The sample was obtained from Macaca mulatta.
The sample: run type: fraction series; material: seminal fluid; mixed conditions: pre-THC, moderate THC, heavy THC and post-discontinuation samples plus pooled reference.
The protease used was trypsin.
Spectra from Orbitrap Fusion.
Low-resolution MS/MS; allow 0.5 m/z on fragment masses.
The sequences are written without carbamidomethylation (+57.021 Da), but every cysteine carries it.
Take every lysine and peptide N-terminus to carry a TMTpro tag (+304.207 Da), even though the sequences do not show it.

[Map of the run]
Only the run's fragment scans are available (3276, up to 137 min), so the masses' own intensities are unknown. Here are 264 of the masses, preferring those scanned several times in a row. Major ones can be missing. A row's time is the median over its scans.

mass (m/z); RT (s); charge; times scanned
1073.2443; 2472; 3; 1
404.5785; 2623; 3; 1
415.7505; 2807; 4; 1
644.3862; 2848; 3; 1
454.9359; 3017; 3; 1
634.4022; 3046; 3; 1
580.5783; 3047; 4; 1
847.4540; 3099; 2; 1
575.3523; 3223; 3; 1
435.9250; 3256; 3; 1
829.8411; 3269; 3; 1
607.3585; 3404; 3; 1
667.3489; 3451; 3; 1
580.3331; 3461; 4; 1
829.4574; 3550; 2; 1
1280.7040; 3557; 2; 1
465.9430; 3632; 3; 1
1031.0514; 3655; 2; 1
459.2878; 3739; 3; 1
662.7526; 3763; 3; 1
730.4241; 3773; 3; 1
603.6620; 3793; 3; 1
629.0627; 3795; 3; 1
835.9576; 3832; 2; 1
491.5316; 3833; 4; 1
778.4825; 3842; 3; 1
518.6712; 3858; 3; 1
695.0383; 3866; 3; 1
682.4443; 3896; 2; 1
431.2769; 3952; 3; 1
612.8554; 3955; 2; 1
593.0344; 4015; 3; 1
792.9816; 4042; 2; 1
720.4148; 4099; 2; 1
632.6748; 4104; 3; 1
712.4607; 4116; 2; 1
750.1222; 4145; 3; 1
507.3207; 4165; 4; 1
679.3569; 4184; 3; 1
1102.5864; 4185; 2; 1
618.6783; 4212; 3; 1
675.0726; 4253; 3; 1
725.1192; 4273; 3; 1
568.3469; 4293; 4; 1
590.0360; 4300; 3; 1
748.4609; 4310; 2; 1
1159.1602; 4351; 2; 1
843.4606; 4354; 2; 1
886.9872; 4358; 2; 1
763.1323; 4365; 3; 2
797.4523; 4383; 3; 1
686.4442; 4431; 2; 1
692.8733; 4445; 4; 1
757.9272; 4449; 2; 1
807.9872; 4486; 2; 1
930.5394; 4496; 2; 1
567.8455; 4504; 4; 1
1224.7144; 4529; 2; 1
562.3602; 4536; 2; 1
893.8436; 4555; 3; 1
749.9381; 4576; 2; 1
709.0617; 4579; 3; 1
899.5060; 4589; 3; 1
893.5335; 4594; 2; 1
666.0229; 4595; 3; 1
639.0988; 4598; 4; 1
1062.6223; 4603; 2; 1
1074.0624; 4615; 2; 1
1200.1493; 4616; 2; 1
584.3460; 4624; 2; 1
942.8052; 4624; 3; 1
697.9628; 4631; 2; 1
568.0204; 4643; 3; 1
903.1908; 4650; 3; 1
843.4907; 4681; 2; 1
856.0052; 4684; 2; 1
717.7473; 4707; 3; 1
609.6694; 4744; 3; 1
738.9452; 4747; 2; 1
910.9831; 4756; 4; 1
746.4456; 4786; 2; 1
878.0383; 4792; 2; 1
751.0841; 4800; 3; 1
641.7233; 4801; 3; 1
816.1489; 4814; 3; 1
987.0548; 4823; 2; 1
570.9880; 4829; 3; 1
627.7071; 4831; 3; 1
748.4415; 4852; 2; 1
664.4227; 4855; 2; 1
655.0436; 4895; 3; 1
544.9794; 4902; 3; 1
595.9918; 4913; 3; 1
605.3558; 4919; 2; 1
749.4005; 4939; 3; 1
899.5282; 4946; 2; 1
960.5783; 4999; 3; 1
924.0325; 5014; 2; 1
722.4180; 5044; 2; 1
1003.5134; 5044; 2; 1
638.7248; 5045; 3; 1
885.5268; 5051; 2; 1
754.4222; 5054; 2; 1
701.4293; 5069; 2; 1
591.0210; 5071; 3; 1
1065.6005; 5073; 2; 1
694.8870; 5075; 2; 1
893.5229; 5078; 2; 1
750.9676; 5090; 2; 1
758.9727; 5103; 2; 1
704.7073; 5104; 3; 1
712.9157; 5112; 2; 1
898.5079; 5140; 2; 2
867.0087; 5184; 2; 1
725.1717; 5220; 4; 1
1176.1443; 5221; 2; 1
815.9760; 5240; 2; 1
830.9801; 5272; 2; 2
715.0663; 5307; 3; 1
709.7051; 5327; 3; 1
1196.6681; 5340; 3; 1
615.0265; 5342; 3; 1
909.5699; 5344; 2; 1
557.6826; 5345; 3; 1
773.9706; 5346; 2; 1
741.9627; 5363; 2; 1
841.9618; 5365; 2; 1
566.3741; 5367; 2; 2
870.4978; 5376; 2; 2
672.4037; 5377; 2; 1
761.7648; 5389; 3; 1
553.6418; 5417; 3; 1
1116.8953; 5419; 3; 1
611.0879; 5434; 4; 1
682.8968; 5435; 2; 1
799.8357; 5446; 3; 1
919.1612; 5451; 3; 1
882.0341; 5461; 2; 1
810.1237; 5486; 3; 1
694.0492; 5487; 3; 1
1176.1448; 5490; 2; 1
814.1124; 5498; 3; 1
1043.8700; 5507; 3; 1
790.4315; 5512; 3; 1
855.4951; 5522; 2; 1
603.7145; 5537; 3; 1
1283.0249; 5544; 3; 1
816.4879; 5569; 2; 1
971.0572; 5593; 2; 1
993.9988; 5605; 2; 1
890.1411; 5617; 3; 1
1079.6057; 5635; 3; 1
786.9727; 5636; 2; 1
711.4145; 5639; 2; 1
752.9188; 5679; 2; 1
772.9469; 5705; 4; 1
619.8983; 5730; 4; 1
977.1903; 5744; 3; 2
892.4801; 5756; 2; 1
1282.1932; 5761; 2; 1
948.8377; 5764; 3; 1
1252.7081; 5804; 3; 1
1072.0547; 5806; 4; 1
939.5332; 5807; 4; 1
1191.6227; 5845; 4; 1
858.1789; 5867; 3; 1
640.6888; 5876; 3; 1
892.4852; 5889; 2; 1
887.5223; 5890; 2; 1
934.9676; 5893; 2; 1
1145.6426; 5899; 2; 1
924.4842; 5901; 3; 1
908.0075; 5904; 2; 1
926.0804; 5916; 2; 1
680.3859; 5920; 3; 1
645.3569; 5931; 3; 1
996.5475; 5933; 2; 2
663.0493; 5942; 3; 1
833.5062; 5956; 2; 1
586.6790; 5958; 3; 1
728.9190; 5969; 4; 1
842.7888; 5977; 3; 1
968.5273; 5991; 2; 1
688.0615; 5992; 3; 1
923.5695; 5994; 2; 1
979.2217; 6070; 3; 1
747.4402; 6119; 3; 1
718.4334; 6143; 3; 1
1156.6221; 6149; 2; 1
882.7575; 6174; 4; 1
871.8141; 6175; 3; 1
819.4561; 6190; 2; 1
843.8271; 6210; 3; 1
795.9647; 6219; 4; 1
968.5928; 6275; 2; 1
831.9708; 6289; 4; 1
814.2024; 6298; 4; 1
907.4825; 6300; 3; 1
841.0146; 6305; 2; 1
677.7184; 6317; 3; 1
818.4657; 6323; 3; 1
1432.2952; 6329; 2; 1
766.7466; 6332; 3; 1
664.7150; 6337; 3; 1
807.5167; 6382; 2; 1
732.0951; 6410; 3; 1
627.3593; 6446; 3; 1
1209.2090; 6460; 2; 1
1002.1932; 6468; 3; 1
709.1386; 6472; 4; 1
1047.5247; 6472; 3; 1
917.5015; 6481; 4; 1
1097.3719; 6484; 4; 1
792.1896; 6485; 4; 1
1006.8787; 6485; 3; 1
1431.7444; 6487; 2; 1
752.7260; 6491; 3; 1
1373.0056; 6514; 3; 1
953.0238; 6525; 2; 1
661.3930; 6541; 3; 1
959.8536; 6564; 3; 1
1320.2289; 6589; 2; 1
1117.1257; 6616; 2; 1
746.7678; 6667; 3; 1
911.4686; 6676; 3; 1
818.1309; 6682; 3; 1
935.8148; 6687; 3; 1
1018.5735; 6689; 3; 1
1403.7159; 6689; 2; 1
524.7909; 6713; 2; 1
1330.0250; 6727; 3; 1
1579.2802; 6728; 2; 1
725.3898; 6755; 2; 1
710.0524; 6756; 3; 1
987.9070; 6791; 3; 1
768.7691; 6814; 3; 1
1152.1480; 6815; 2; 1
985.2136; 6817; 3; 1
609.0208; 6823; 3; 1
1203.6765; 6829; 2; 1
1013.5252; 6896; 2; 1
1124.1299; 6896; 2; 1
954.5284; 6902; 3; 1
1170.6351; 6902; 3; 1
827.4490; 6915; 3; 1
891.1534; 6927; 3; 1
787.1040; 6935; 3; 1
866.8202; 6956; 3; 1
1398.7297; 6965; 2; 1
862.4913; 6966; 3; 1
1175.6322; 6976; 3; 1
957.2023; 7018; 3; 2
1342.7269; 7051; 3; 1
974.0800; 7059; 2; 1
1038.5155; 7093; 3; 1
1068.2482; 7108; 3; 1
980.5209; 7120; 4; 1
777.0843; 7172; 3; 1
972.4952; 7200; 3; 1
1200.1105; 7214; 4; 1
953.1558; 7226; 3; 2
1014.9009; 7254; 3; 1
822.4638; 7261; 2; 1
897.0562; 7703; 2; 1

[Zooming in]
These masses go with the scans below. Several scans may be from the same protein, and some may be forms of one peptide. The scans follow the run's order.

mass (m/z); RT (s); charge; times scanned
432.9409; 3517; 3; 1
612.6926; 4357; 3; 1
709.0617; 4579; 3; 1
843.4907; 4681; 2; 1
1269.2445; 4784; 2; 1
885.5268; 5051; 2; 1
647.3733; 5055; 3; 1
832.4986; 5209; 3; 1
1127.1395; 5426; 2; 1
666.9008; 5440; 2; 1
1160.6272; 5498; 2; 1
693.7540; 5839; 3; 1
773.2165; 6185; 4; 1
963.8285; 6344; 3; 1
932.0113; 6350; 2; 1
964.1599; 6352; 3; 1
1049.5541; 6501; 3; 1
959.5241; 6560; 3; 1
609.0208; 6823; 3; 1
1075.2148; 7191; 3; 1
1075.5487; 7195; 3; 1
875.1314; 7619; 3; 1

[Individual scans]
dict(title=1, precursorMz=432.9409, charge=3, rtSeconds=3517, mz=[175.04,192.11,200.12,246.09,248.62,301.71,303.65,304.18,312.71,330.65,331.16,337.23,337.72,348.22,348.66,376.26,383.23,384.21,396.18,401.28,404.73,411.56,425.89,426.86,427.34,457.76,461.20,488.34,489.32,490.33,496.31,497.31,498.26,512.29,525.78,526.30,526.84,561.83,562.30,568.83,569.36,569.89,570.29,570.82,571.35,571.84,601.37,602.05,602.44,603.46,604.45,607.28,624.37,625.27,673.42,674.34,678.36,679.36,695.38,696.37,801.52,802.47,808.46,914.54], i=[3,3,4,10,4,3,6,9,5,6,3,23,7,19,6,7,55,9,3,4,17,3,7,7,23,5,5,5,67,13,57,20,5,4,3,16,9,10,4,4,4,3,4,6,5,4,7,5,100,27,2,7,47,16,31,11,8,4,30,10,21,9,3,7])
Ranked matches:
1. ALLAQLHAR - 0.99
From: Lactosylceramide 4-alpha-galactosyltransferase (A4GALT, G7N441)
Labelled peaks: 175.04 is y1 | 246.09 is y2 | 383.23 is y3 | 192.11 is y3++ | 496.31 is y4 | 248.62 is y4++ | 624.37 is y5 | 312.71 is y5++ | 695.38 is y6 | 808.46 is y7 | 404.73 is y7++ | 376.26 is b1 | 489.32 is b2 | 602.44 is b3 | 673.42 is b4 | 337.23 is b4++ | 801.52 is b5 | 401.28 is b5++ | 914.54 is b6 | 457.76 is b6++ | 526.30 is b7++ | 561.83 is b8++ | 678.36 is y6-NH3 | 348.22 is a1 or y6++ | 384.21 is y3 isotope | 490.33 is b2 isotope | 497.31 is y4 isotope | 603.46 is b3 isotope | 625.27 is y5 isotope | 674.34 is b4 isotope | 679.36 is y6-NH3 isotope | 696.37 is y6 isotope | 802.47 is b5 isotope

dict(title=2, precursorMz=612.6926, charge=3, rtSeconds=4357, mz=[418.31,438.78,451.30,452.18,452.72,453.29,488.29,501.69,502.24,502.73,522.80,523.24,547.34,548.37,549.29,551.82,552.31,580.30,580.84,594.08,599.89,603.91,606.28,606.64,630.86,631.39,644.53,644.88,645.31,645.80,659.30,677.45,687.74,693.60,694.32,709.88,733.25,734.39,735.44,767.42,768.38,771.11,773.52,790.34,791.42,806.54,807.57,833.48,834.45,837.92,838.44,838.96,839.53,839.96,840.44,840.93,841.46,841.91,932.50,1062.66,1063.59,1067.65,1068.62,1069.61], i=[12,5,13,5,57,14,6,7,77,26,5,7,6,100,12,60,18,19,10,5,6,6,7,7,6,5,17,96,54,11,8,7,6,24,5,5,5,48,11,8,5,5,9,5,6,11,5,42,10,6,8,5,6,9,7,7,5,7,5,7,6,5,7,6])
Ranked matches:
1. IYWHVVGEPK - 0.99
From: Lactosylceramide 4-alpha-galactosyltransferase (A4GALT, G7N441)
Labelled peaks: 451.30 is y1 | 548.37 is y2 | 677.45 is y3 | 734.39 is y4 | 833.48 is y5 | 932.50 is y6 | 709.88 is y9++ | 418.31 is b1 | 767.42 is b3 | 452.72 is b4++ | 502.24 is b5++ | 551.82 is b6++ | 580.30 is b7++ | 644.88 is b8++ | 693.60 is b9++ | 659.30 is y3-H2O | 452.18 is y1 isotope | 549.29 is y2 isotope | 735.44 is y4 isotope | 768.38 is b3 isotope | 834.45 is y5 isotope

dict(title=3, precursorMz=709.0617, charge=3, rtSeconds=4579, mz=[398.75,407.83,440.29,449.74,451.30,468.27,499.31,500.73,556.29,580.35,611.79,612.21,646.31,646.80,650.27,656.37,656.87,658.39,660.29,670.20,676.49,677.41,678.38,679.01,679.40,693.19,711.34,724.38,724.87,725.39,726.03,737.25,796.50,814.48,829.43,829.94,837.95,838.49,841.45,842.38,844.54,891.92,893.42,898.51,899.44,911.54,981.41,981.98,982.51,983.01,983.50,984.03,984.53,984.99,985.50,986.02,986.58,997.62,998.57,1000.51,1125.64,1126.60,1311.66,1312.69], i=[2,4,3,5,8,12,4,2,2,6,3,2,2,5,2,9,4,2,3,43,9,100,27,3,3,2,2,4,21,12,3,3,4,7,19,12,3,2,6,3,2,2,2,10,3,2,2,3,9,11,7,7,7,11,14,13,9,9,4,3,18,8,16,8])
Ranked matches:
1. YPIYGVQWHPEK - 0.99
From: folate gamma-glutamyl hydrolase (GGH, F7E4X1)
Labelled peaks: 451.30 is y1 | 580.35 is y2 | 677.41 is y3 | 814.48 is y4 | 407.83 is y4++ | 1000.51 is y5 | 724.38 is y9++ | 829.94 is y11++ | 468.27 is b1 | 841.45 is b4 | 898.51 is b5 | 997.62 is b6 | 499.31 is b6++ | 1125.64 is b7 | 1311.66 is b8 | 656.37 is b8++ | 837.95 is b11++ | 796.50 is y4-H2O | 982.51 is y5-H2O | 440.29 is a1 | 842.38 is b4 isotope | 899.44 is b5 isotope | 998.57 is b6 isotope | 1126.60 is b7 isotope | 1312.69 is b8 isotope

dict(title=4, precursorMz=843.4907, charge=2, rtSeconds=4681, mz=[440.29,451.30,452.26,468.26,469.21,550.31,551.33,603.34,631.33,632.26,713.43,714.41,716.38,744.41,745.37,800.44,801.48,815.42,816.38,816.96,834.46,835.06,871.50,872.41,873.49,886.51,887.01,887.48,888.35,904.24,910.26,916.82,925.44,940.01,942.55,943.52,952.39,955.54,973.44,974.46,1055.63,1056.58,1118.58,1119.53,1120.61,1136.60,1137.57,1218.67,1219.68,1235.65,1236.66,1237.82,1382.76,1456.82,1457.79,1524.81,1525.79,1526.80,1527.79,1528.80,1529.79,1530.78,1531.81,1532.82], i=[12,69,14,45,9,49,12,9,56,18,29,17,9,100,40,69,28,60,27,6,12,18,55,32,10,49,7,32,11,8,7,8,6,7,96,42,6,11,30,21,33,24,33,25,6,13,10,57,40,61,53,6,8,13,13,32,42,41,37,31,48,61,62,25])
Ranked matches:
1. YYIAASYVK - 0.99
From: folate gamma-glutamyl hydrolase (GGH, F7E4X1)
Labelled peaks: 451.30 is y1 | 550.31 is y2 | 713.43 is y3 | 800.44 is y4 | 871.50 is y5 | 942.55 is y6 | 1055.63 is y7 | 1218.67 is y8 | 468.26 is b1 | 631.33 is b2 | 744.41 is b3 | 815.42 is b4 | 886.51 is b5 | 973.44 is b6 | 1136.60 is b7 | 1235.65 is b8 | 925.44 is y6-NH3 | 955.54 is b6-H2O | 1118.58 is b7-H2O | 440.29 is a1 | 603.34 is a2 | 716.38 is a3 | 834.46 is p-H2O++ | 452.26 is y1 isotope | 469.21 is b1 isotope | 551.33 is y2 isotope | 632.26 is b2 isotope | 714.41 is y3 isotope | 745.37 is b3 isotope | 801.48 is y4 isotope | 816.38 is b4 isotope | 872.41 is y5 isotope | 943.52 is y6 isotope | 974.46 is b6 isotope | 1056.58 is y7 isotope | 1119.53 is b7-H2O isotope | 1137.57 is b7 isotope | 1219.68 is y8 isotope | 1236.66 is b8 isotope

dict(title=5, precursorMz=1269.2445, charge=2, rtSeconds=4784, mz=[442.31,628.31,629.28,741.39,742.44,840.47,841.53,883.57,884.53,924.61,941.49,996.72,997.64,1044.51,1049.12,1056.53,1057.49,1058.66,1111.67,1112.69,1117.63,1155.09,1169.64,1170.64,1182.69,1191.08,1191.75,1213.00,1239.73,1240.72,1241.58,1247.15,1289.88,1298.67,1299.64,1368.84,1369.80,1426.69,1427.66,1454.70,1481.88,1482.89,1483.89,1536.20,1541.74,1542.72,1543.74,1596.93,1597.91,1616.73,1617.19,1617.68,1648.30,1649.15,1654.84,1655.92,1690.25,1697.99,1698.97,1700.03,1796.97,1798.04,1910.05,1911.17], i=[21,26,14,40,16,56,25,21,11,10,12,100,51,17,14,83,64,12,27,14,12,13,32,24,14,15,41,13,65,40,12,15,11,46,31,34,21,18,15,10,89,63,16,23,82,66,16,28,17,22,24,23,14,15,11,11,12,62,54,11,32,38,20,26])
Ranked matches:
1. HWLVTDIEGADLKK - 0.99
From: Phosphatidylethanolamine binding protein 4 (PEBP4, F6S0N0)
Labelled peaks: 883.57 is y2 | 996.72 is y3 | 1111.67 is y4 | 1182.69 is y5 | 1239.73 is y6 | 1368.84 is y7 | 1481.88 is y8 | 1596.93 is y9 | 1697.99 is y10 | 1796.97 is y11 | 1910.05 is y12 | 442.31 is b1 | 628.31 is b2 | 741.39 is b3 | 840.47 is b4 | 941.49 is b5 | 1056.53 is b6 | 1169.64 is b7 | 1298.67 is b8 | 1426.69 is b10 | 1541.74 is b11 | 1654.84 is b12 | 629.28 is b2 isotope | 742.44 is b3 isotope | 841.53 is b4 isotope | 884.53 is y2 isotope | 997.64 is y3 isotope | 1057.49 is b6 isotope | 1112.69 is y4 isotope | 1170.64 is b7 isotope | 1240.72 is y6 isotope | 1299.64 is b8 isotope | 1369.80 is y7 isotope | 1427.66 is b10 isotope | 1482.89 is y8 isotope | 1542.72 is b11 isotope | 1597.91 is y9 isotope | 1655.92 is b12 isotope | 1698.97 is y10 isotope | 1798.04 is y11 isotope | 1911.17 is y12 isotope

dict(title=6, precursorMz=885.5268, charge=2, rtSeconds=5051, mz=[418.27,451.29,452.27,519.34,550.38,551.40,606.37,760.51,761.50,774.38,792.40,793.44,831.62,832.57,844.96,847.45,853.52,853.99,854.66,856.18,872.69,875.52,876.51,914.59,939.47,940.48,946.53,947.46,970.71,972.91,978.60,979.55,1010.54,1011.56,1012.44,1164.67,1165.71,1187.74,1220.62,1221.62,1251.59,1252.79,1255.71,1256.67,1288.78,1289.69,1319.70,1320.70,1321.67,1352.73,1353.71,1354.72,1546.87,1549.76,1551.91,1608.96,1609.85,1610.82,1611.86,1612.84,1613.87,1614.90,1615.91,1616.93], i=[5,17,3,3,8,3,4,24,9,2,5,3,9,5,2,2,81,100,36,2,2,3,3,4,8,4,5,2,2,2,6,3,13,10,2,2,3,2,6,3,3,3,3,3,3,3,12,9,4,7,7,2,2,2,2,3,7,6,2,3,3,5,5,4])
Ranked matches:
1. ITSWM[+15.9949]APIVK - 0.99
From: Phosphatidylethanolamine binding protein 4 (PEBP4, F6S0N0)
Labelled peaks: 451.29 is y1 | 550.38 is y2 | 760.51 is y4 | 831.62 is y5 | 978.60 is y6 | 1164.67 is y7 | 1251.59 is y8 | 1352.73 is y9 | 418.27 is b1 | 519.34 is b2 | 606.37 is b3 | 792.40 is b4 | 939.47 is b5 | 1010.54 is b6 | 1220.62 is b8 | 1319.70 is b9 | 774.38 is b4-H2O | 876.51 is p-H2O++ | 452.27 is y1 isotope | 551.40 is y2 isotope | 761.50 is y4 isotope | 793.44 is b4 isotope | 832.57 is y5 isotope | 940.48 is b5 isotope | 979.55 is y6 isotope | 1011.56 is b6 isotope | 1221.62 is b8 isotope | 1320.70 is b9 isotope | 1353.71 is y9 isotope

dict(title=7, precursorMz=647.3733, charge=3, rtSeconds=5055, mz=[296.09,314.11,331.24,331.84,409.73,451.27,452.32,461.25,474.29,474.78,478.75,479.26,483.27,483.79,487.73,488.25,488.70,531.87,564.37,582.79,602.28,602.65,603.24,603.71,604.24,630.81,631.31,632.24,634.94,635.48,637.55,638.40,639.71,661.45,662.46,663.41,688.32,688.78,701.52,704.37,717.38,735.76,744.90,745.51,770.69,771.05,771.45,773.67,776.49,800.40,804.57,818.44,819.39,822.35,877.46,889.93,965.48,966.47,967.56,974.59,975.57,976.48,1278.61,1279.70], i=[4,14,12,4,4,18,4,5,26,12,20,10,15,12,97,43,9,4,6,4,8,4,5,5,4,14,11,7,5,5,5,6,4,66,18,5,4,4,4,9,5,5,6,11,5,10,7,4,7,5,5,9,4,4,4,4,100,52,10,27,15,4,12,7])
Ranked matches: none found

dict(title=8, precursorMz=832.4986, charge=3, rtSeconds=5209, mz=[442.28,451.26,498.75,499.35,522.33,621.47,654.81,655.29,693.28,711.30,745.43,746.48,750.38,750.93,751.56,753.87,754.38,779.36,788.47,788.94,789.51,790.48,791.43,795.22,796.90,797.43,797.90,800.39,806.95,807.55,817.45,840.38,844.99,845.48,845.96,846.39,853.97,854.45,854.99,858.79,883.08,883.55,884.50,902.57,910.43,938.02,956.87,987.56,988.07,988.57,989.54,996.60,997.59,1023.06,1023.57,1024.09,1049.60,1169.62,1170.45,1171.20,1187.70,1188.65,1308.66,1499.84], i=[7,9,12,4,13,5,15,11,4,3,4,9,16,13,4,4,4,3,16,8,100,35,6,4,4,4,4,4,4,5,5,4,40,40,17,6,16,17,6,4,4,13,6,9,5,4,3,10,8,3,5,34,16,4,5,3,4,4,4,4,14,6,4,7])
Ranked matches:
1. ALGSLHLPTNPTSLPAVAK - 0.99
From: Lysosomal Pro-X carboxypeptidase (PRCP, A0A1D5QEN9)
Labelled peaks: 451.26 is y1 | 522.33 is y2 | 621.47 is y3 | 789.51 is y5 | 902.57 is y6 | 989.54 is y7 | 1187.70 is y9 | 1499.84 is y12 | 750.38 is y12++ | 806.95 is y13++ | 746.48 is b5 | 883.55 is b6 | 442.28 is b6++ | 996.60 is b7 | 498.75 is b7++ | 1308.66 is b10 | 654.81 is b10++ | 753.87 is b12++ | 797.43 is b13++ | 854.45 is b14++ | 938.02 is b16++ | 987.56 is b17++ | 1023.06 is b18++ | 788.47 is b13-H2O++ | 844.99 is b14-H2O++ | 790.48 is y5 isotope | 884.50 is b6 isotope | 997.59 is b7 isotope | 1188.65 is y9 isotope

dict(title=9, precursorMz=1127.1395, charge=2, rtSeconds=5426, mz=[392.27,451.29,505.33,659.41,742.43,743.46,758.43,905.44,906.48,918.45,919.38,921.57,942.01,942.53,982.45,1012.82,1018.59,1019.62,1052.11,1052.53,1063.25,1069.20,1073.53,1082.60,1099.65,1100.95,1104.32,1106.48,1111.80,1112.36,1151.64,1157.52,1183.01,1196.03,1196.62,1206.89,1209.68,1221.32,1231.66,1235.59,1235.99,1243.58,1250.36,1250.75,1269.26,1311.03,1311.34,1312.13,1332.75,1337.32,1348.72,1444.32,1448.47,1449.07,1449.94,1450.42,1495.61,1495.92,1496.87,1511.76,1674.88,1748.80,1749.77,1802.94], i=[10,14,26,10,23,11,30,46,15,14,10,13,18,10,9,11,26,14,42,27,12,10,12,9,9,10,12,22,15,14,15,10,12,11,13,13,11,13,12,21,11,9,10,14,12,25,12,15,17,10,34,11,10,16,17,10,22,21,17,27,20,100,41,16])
Ranked matches:
1. SLPGVYTNVIYYQK - 0.99
From: Serine protease 48 (PRSS48, F6YBN7)
Labelled peaks: 451.29 is y1 | 742.43 is y3 | 905.44 is y4 | 1018.59 is y5 | 1231.66 is y7 | 1332.75 is y8 | 1495.92 is y9 | 1748.80 is y12 | 392.27 is b1 | 505.33 is b2 | 659.41 is b4 | 758.43 is b5 | 921.57 is b6 | 1235.59 is b9 | 1348.72 is b10 | 1511.76 is b11 | 1674.88 is b12 | 1802.94 is b13 | 1099.65 is y6-H2O | 743.46 is y3 isotope | 906.48 is y4 isotope | 1019.62 is y5 isotope | 1496.87 is y9 isotope | 1749.77 is y12 isotope

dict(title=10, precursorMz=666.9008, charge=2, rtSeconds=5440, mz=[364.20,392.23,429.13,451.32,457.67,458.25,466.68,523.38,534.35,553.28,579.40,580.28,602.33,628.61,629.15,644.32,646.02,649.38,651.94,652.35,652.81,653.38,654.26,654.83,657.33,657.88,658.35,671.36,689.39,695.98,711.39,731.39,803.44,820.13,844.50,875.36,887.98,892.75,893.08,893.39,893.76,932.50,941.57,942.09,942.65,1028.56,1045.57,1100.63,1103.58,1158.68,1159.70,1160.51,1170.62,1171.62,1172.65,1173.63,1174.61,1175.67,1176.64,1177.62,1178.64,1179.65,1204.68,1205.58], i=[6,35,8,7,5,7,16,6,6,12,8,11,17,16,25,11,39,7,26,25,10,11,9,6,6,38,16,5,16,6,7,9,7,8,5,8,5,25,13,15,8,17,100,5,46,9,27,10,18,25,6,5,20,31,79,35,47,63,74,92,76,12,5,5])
Ranked matches:
1. SPLSWGLLR - 0.99
From: Alpha-L-iduronidase (IDUA, A0A5F8ALC4)
Labelled peaks: 458.25 is y4 | 644.32 is y5 | 731.39 is y6 | 844.50 is y7 | 941.57 is y8 | 392.23 is b1 | 602.33 is b3 | 689.39 is b4 | 875.36 is b5 | 932.50 is b6 | 1045.57 is b7 | 1158.68 is b8 | 671.36 is b4-H2O | 364.20 is a1 | 657.88 is p-H2O++ | 1159.70 is b8 isotope

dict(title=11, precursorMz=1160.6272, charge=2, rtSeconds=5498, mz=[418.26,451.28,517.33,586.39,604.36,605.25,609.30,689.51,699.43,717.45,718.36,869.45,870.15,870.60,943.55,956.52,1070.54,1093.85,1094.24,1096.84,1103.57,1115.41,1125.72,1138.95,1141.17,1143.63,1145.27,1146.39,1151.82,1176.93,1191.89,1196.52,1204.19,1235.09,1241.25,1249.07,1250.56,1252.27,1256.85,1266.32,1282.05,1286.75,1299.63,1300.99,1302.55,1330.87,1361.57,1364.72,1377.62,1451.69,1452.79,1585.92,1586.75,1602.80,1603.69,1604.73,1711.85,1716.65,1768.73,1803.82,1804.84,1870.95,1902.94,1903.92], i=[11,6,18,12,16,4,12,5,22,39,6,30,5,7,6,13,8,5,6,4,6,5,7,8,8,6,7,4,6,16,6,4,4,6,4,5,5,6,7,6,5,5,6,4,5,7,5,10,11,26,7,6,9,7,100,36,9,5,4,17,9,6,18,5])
Ranked matches:
1. IVSLPECFNSPYGTK - 0.99
From: Omega-amidase NIT2 (NIT2, A0A1D5QLX2)
Labelled peaks: 451.28 is y1 | 609.30 is y3 | 869.45 is y5 | 956.52 is y6 | 1070.54 is y7 | 1377.62 is y9 | 1603.69 is y11 | 1803.82 is y13 | 1902.94 is y14 | 418.26 is b1 | 517.33 is b2 | 604.36 is b3 | 717.45 is b4 | 943.55 is b6 | 1103.57 is b7 | 1250.56 is b8 | 1364.72 is b9 | 1451.69 is b10 | 1711.85 is b12 | 1768.73 is b13 | 1586.75 is y11-NH3 | 586.39 is b3-H2O | 699.43 is b4-H2O | 1151.82 is p-H2O++ | 605.25 is b3 isotope | 718.36 is b4 isotope | 1452.79 is b10 isotope | 1604.73 is y11 isotope | 1804.84 is y13 isotope | 1903.92 is y14 isotope

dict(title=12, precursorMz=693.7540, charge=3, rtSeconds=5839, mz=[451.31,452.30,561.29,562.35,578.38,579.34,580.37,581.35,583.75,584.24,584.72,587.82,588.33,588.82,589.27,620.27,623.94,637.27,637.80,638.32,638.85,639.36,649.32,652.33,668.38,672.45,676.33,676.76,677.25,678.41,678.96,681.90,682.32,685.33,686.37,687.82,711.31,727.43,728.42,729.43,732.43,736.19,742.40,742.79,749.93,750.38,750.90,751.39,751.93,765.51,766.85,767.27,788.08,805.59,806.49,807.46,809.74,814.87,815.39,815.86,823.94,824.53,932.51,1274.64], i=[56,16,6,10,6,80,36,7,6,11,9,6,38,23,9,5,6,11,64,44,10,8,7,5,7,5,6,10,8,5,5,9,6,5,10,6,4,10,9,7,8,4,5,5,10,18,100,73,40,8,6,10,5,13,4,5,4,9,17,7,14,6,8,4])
Ranked matches:
1. QIWTVNEVLIQK - 0.99
From: Probable E3 ubiquitin-protein ligase HERC4 (HERC4, H9ERW1)
Labelled peaks: 451.31 is y1 | 579.34 is y2 | 805.59 is y4 | 623.94 is y8++ | 767.27 is y10++ | 823.94 is y11++ | 732.43 is b3 | 932.51 is b5 | 588.33 is b7++ | 1274.64 is b8 | 637.80 is b8++ | 750.90 is b10++ | 562.35 is y2-NH3 | 814.87 is b11++ or y11-H2O++ | 452.30 is y1 isotope | 580.37 is y2 isotope | 806.49 is y4 isotope

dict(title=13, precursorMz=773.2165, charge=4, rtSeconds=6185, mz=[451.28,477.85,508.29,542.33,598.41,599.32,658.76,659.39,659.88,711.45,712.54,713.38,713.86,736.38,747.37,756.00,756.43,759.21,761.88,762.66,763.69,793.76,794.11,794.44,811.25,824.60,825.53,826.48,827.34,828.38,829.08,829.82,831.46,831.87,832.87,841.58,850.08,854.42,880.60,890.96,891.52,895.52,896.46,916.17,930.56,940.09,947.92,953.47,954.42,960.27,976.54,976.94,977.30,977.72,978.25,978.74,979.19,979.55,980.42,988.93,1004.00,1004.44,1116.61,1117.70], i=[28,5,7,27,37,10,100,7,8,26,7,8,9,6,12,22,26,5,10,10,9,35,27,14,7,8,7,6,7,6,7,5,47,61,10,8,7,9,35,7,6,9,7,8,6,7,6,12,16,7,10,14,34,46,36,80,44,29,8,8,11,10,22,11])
Ranked matches:
1. VVPVRLDLTEKDYEILFK - 0.99
From: folate gamma-glutamyl hydrolase (GGH, F7E4X1)
Labelled peaks: 451.28 is y1 | 598.41 is y2 | 711.45 is y3 | 824.60 is y4 | 953.47 is y5 | 1116.61 is y6 | 1004.00 is y11++ | 542.33 is b7++ | 713.86 is b10++ | 658.76 is b12+++ | 793.76 is b15+++ | 880.60 is b17+++ | 978.74 is b12-H2O++ | 599.32 is y2 isotope | 712.54 is y3 isotope | 1117.70 is y6 isotope

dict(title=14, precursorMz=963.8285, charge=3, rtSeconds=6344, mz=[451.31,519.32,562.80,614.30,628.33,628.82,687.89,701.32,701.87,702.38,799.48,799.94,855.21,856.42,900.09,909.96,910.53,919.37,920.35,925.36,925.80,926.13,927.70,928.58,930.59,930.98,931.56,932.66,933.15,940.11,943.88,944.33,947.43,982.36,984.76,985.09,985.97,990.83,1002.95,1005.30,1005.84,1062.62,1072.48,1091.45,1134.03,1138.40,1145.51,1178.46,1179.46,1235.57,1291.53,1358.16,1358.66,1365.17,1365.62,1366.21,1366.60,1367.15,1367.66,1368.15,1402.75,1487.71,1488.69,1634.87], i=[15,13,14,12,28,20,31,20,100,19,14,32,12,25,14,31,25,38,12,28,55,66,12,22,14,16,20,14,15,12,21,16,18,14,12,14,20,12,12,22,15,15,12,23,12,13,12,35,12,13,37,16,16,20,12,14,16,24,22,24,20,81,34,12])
Ranked matches:
1. DKGQSMFPVLSGDFFTYADR - 0.99
From: Alpha-mannosidase (MAN2A1, H9EVC7)
Labelled peaks: 919.37 is y7 | 1091.45 is y9 | 1178.46 is y10 | 1291.53 is y11 | 1487.71 is y13 | 1634.87 is y14 | 990.83 is y17++ | 1235.57 is y19++ | 519.32 is b4++ | 562.80 is b5++ | 628.33 is b6++ | 1402.75 is b7 | 701.87 is b7++ | 799.94 is b9++ | 856.42 is b10++ | 900.09 is b11++ | 928.58 is b12++ | 985.97 is b13++ | 1358.16 is b19++ | 920.35 is y7 isotope | 1179.46 is y10 isotope | 1488.69 is y13 isotope

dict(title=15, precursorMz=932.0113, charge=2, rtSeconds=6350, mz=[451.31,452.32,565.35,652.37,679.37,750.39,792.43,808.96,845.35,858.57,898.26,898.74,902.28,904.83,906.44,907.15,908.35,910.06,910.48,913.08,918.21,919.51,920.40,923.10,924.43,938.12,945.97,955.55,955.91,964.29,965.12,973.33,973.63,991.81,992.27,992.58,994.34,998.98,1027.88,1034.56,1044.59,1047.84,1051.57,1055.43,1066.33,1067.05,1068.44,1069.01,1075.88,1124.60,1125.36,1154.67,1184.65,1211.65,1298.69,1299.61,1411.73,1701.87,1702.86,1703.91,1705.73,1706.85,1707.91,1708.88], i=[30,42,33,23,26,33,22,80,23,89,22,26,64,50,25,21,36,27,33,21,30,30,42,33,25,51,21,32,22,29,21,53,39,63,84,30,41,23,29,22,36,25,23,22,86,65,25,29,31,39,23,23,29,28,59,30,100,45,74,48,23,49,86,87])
Ranked matches:
1. FLSSSLYTALTEAR - 0.90
From: Alpha-mannosidase (MAN2A1, H9EVC7)
Labelled peaks: 924.43 is y8 | 1124.60 is y10 | 1211.65 is y11 | 1298.69 is y12 | 1411.73 is y13 | 452.32 is b1 | 565.35 is b2 | 652.37 is b3 | 906.44 is y8-H2O | 923.10 is p-H2O++ | 1299.61 is y12 isotope

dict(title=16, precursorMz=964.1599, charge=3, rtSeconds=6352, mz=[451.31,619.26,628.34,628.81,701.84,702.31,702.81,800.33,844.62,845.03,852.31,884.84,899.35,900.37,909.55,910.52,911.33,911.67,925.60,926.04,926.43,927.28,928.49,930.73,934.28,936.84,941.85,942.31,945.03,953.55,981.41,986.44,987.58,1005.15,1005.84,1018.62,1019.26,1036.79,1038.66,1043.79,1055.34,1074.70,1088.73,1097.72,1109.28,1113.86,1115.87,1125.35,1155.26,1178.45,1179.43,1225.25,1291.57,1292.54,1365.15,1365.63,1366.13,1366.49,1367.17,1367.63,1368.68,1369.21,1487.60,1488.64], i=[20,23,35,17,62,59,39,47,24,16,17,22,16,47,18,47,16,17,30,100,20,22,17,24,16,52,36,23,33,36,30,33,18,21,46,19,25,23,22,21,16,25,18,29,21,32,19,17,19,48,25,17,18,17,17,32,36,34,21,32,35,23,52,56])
Ranked matches:
1. DKGQSMFPVLSGDFFTYADR at M+1 - 0.75
2. DKGQ[+0.9840]SMFPVLSGDFFTYADR - 0.25
From: Alpha-mannosidase (MAN2A1, H9EVC7)
Labelled peaks for the first candidate: 1178.45 is y10 | 1291.57 is y11 | 1487.60 is y13 | 909.55 is b3 | 628.34 is b6++ | 701.84 is b7++ | 800.33 is b9++ | 900.37 is b11++ | 986.44 is b13++ | 1179.43 is y10 isotope | 1292.54 is y11 isotope | 1488.64 is y13 isotope

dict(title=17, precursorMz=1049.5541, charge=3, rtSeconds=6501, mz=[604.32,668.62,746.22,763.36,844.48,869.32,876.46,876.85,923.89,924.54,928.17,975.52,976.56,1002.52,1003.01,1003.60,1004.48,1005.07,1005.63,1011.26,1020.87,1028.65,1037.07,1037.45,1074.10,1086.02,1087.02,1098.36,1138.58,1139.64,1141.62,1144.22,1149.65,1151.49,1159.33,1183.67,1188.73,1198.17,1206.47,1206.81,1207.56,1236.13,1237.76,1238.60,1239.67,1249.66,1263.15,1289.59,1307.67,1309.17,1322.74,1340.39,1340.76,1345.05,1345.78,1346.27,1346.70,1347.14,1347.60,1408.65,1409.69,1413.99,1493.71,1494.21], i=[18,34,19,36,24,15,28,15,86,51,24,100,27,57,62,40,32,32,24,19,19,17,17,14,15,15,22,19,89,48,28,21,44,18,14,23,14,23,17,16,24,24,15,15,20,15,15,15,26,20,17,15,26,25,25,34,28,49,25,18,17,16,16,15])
Ranked matches:
1. GCQLLVYPGAFNLTTGPAHWELLQR at M+1 - 0.90
From: Omega-amidase NIT2 (NIT2, A0A1D5QLX2)
Labelled peaks: 844.48 is y6 | 1149.65 is y9 | 1206.47 is y10 | 1307.67 is y11 | 1408.65 is y12 | 1086.02 is y19++ | 763.36 is b4 | 876.46 is b5 | 975.52 is b6 | 1138.58 is b7 | 1151.49 is b19++ | 1309.17 is b21++ | 1289.59 is y11-H2O | 1346.70 is b10-NH3 | 1493.71 is b11-NH3 | 1074.10 is b18-H2O++ | 976.56 is b6 isotope | 1139.64 is b7 isotope | 1409.69 is y12 isotope

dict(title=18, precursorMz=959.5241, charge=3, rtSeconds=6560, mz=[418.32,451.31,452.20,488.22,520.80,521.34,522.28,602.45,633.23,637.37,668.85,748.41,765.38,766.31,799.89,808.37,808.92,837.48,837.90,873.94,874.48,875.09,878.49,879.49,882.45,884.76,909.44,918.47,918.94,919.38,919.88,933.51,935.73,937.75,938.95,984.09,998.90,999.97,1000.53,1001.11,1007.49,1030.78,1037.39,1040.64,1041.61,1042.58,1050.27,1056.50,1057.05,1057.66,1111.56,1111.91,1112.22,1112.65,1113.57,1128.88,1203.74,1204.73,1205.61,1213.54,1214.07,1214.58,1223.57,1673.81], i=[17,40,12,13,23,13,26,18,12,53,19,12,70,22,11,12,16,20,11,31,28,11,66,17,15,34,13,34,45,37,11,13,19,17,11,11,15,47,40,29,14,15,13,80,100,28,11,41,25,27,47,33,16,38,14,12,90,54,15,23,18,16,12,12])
Ranked matches:
1. LPLQANVYPMTTMAYIQDAK - 0.99
From: Alpha-mannosidase (MAN2A1, H9EVC7)
Labelled peaks: 451.31 is y1 | 522.28 is y2 | 637.37 is y3 | 765.38 is y4 | 878.49 is y5 | 1041.61 is y6 | 1112.65 is y7 | 1673.81 is y12 | 837.48 is y12++ | 919.38 is y13++ | 418.32 is b1 | 1040.64 is b7 | 1203.74 is b8 | 602.45 is b8++ | 918.47 is b14++ | 999.97 is b15++ | 1056.50 is b16++ | 1213.54 is b19++ | 748.41 is y4-NH3 | 873.94 is b13-H2O++ | 909.44 is b14-H2O++ | 1111.56 is b17-H2O++ | 452.20 is y1 isotope | 766.31 is y4 isotope | 879.49 is y5 isotope | 1042.58 is y6 isotope | 1113.57 is y7 isotope | 1204.73 is b8 isotope

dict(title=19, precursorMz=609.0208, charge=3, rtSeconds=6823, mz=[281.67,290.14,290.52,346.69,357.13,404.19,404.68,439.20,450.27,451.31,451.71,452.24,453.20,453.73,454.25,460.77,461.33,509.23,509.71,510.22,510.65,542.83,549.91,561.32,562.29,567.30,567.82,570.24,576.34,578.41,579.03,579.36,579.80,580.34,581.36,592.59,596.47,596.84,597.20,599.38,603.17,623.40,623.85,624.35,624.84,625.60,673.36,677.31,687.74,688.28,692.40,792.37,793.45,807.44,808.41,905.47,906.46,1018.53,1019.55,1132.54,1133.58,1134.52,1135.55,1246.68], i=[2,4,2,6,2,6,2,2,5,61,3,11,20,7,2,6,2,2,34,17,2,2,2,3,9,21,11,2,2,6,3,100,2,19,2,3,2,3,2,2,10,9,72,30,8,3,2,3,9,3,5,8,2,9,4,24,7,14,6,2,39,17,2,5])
Ranked matches:
1. WWDIIDIQK - 0.99
From: Alpha-mannosidase (MAN2A1, H9EVC7)
Labelled peaks: 451.31 is y1 | 579.36 is y2 | 290.14 is y2++ | 692.40 is y3 | 346.69 is y3++ | 807.44 is y4 | 404.19 is y4++ | 460.77 is y5++ | 677.31 is b2 | 792.37 is b3 | 905.47 is b4 | 453.20 is b4++ | 1018.53 is b5 | 509.71 is b5++ | 1133.58 is b6 | 567.30 is b6++ | 1246.68 is b7 | 623.85 is b7++ | 687.74 is b8++ | 561.32 is y2-H2O | 562.29 is y2-NH3 | 603.17 is p-H2O+++ | 793.45 is b3 isotope | 808.41 is y4 isotope | 906.46 is b4 isotope | 1019.55 is b5 isotope | 1134.52 is b6 isotope

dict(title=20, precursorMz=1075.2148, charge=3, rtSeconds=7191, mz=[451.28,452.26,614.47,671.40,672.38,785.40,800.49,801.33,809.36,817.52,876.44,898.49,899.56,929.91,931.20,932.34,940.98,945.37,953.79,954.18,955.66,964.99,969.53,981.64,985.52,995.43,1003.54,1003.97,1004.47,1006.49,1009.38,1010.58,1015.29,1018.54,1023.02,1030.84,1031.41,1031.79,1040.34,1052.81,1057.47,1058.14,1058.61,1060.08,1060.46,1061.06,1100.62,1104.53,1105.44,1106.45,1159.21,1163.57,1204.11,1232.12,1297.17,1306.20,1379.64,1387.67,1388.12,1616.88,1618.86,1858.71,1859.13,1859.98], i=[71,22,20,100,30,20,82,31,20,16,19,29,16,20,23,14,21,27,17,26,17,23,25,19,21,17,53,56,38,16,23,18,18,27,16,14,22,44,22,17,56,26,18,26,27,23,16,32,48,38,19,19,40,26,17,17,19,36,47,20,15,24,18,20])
Ranked matches:
1. FFSVLTTNTDGEIEFISSMEGYK - 0.99
From: folate gamma-glutamyl hydrolase (GGH, F7E4X1)
Labelled peaks: 451.28 is y1 | 614.47 is y2 | 671.40 is y3 | 800.49 is y4 | 1018.54 is y6 | 1105.44 is y7 | 1163.57 is y18++ | 785.40 is b4 | 898.49 is b5 | 1100.62 is b7 | 1616.88 is b12 | 809.36 is b12++ | 929.91 is b14++ | 1003.97 is b15++ | 1060.46 is b16++ | 981.64 is b6-H2O | 672.38 is y3 isotope | 801.33 is y4 isotope | 899.56 is b5 isotope | 1106.45 is y7 isotope

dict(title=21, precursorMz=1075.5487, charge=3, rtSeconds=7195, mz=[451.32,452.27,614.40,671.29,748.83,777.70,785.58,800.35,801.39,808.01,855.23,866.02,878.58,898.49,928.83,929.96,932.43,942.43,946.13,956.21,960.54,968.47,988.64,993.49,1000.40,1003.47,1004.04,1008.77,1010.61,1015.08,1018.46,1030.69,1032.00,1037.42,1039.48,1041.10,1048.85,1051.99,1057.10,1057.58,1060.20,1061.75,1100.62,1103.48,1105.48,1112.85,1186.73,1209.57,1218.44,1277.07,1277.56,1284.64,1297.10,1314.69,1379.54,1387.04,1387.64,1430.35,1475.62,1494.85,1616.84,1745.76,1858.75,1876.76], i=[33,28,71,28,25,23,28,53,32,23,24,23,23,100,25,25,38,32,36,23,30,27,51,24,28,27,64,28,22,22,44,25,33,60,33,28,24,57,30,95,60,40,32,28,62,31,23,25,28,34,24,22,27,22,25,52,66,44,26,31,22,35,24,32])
Ranked matches:
1. FFSVLTTNTDGEIEFISSMEGYK at M+1 - 0.99
From: folate gamma-glutamyl hydrolase (GGH, F7E4X1)
Labelled peaks: 451.32 is y1 | 614.40 is y2 | 671.29 is y3 | 800.35 is y4 | 1018.46 is y6 | 1105.48 is y7 | 1218.44 is y8 | 1494.85 is y10 | 1112.85 is y17++ | 898.49 is b5 | 1100.62 is b7 | 1616.84 is b12 | 1858.75 is b14 | 1003.47 is b15++ | 1060.20 is b16++ | 1103.48 is b17++ | 1277.07 is b20++ | 1387.64 is b22++ | 1000.40 is y6-H2O | 1297.10 is b21-H2O++ or b21-NH3++ | 801.39 is y4 isotope

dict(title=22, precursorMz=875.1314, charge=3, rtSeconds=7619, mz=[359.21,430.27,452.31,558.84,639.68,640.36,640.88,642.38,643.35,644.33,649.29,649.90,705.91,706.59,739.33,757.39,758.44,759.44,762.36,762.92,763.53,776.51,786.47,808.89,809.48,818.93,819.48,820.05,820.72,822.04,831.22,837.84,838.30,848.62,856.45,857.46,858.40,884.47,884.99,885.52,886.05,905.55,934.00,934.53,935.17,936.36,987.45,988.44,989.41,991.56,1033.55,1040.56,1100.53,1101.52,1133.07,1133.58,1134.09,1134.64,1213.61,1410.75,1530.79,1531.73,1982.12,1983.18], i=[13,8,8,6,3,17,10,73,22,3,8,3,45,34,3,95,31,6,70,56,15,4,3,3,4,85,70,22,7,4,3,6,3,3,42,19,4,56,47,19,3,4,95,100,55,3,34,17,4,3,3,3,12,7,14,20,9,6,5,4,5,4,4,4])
Ranked matches:
1. FPGAVEGATYILLMVDPDAPSR - 0.99
From: Phosphatidylethanolamine binding protein 4 (PEBP4, F6S0N0)
Labelled peaks: 359.21 is y3 | 430.27 is y4 | 642.38 is y6 | 757.39 is y7 | 856.45 is y8 | 987.45 is y9 | 1100.53 is y10 | 1213.61 is y11 | 452.31 is b1 | 776.51 is b5 | 905.55 is b6 | 1033.55 is b8 | 1410.75 is b11 | 705.91 is b11++ | 762.36 is b12++ | 818.93 is b13++ | 884.47 is b14++ | 934.00 is b15++ | 1982.12 is b16 | 991.56 is b16++ | 1133.58 is b19++ | 739.33 is y7-H2O | 838.30 is y8-H2O | 643.35 is y6 isotope | 758.44 is y7 isotope | 857.46 is y8 isotope | 988.44 is y9 isotope | 1101.52 is y10 isotope | 1983.18 is b16 isotope

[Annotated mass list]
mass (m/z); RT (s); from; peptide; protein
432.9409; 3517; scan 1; ALLAQLHAR; A4GALT
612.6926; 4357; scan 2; IYWHVVGEPK; A4GALT
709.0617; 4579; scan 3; YPIYGVQWHPEK; GGH
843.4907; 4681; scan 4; YYIAASYVK; GGH
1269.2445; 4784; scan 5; HWLVTDIEGADLKK; PEBP4
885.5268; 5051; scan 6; ITSWM[+15.9949]APIVK; PEBP4
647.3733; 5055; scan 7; no label; -
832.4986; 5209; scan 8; ALGSLHLPTNPTSLPAVAK; PRCP
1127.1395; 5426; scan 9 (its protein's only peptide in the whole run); SLPGVYTNVIYYQK; PRSS48 (rests on one peptide)
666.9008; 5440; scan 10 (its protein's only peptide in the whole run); SPLSWGLLR; IDUA (rests on one peptide)
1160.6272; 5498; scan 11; IVSLPECFNSPYGTK; NIT2
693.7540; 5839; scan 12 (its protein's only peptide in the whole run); QIWTVNEVLIQK; HERC4 (rests on one peptide)
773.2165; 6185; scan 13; VVPVRLDLTEKDYEILFK; GGH
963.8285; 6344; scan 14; DKGQSMFPVLSGDFFTYADR; MAN2A1
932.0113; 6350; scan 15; FLSSSLYTALTEAR; MAN2A1
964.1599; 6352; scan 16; DKGQSMFPVLSGDFFTYADR at M+1 (uncertain); MAN2A1
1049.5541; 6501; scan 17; GCQLLVYPGAFNLTTGPAHWELLQR at M+1; NIT2
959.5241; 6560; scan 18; LPLQANVYPMTTMAYIQDAK; MAN2A1
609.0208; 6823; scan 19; WWDIIDIQK; MAN2A1
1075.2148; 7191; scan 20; FFSVLTTNTDGEIEFISSMEGYK; GGH
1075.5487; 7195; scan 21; FFSVLTTNTDGEIEFISSMEGYK at M+1; GGH
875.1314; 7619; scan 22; FPGAVEGATYILLMVDPDAPSR; PEBP4

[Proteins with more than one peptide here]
- Scans 1 and 2: 2 peptides of Lactosylceramide 4-alpha-galactosyltransferase (A4GALT, G7N441). These scans cover residues 38-47 and 332-340 of its 353 residues.
- Scans 3, 4, 13, 20 and 21: 4 peptides of folate gamma-glutamyl hydrolase (GGH, F7E4X1). These scans cover residues 54-62, 71-88 and 213-247 of its 318 residues.
- Scans 5, 6 and 22: 3 peptides of Phosphatidylethanolamine binding protein 4 (PEBP4, F6S0N0). These scans cover residues 71-102 and 112-125 of its 223 residues.
- Scans 11 and 17: 2 peptides of Omega-amidase NIT2 (NIT2, A0A1D5QLX2). These scans cover residues 42-56 and 173-197 of its 280 residues.
- Scans 14, 15, 16, 18 and 19: 4 peptides of Alpha-mannosidase (MAN2A1, H9EVC7). These scans cover residues 222-230, 480-499, 547-560 and 910-929 of its 1144 residues.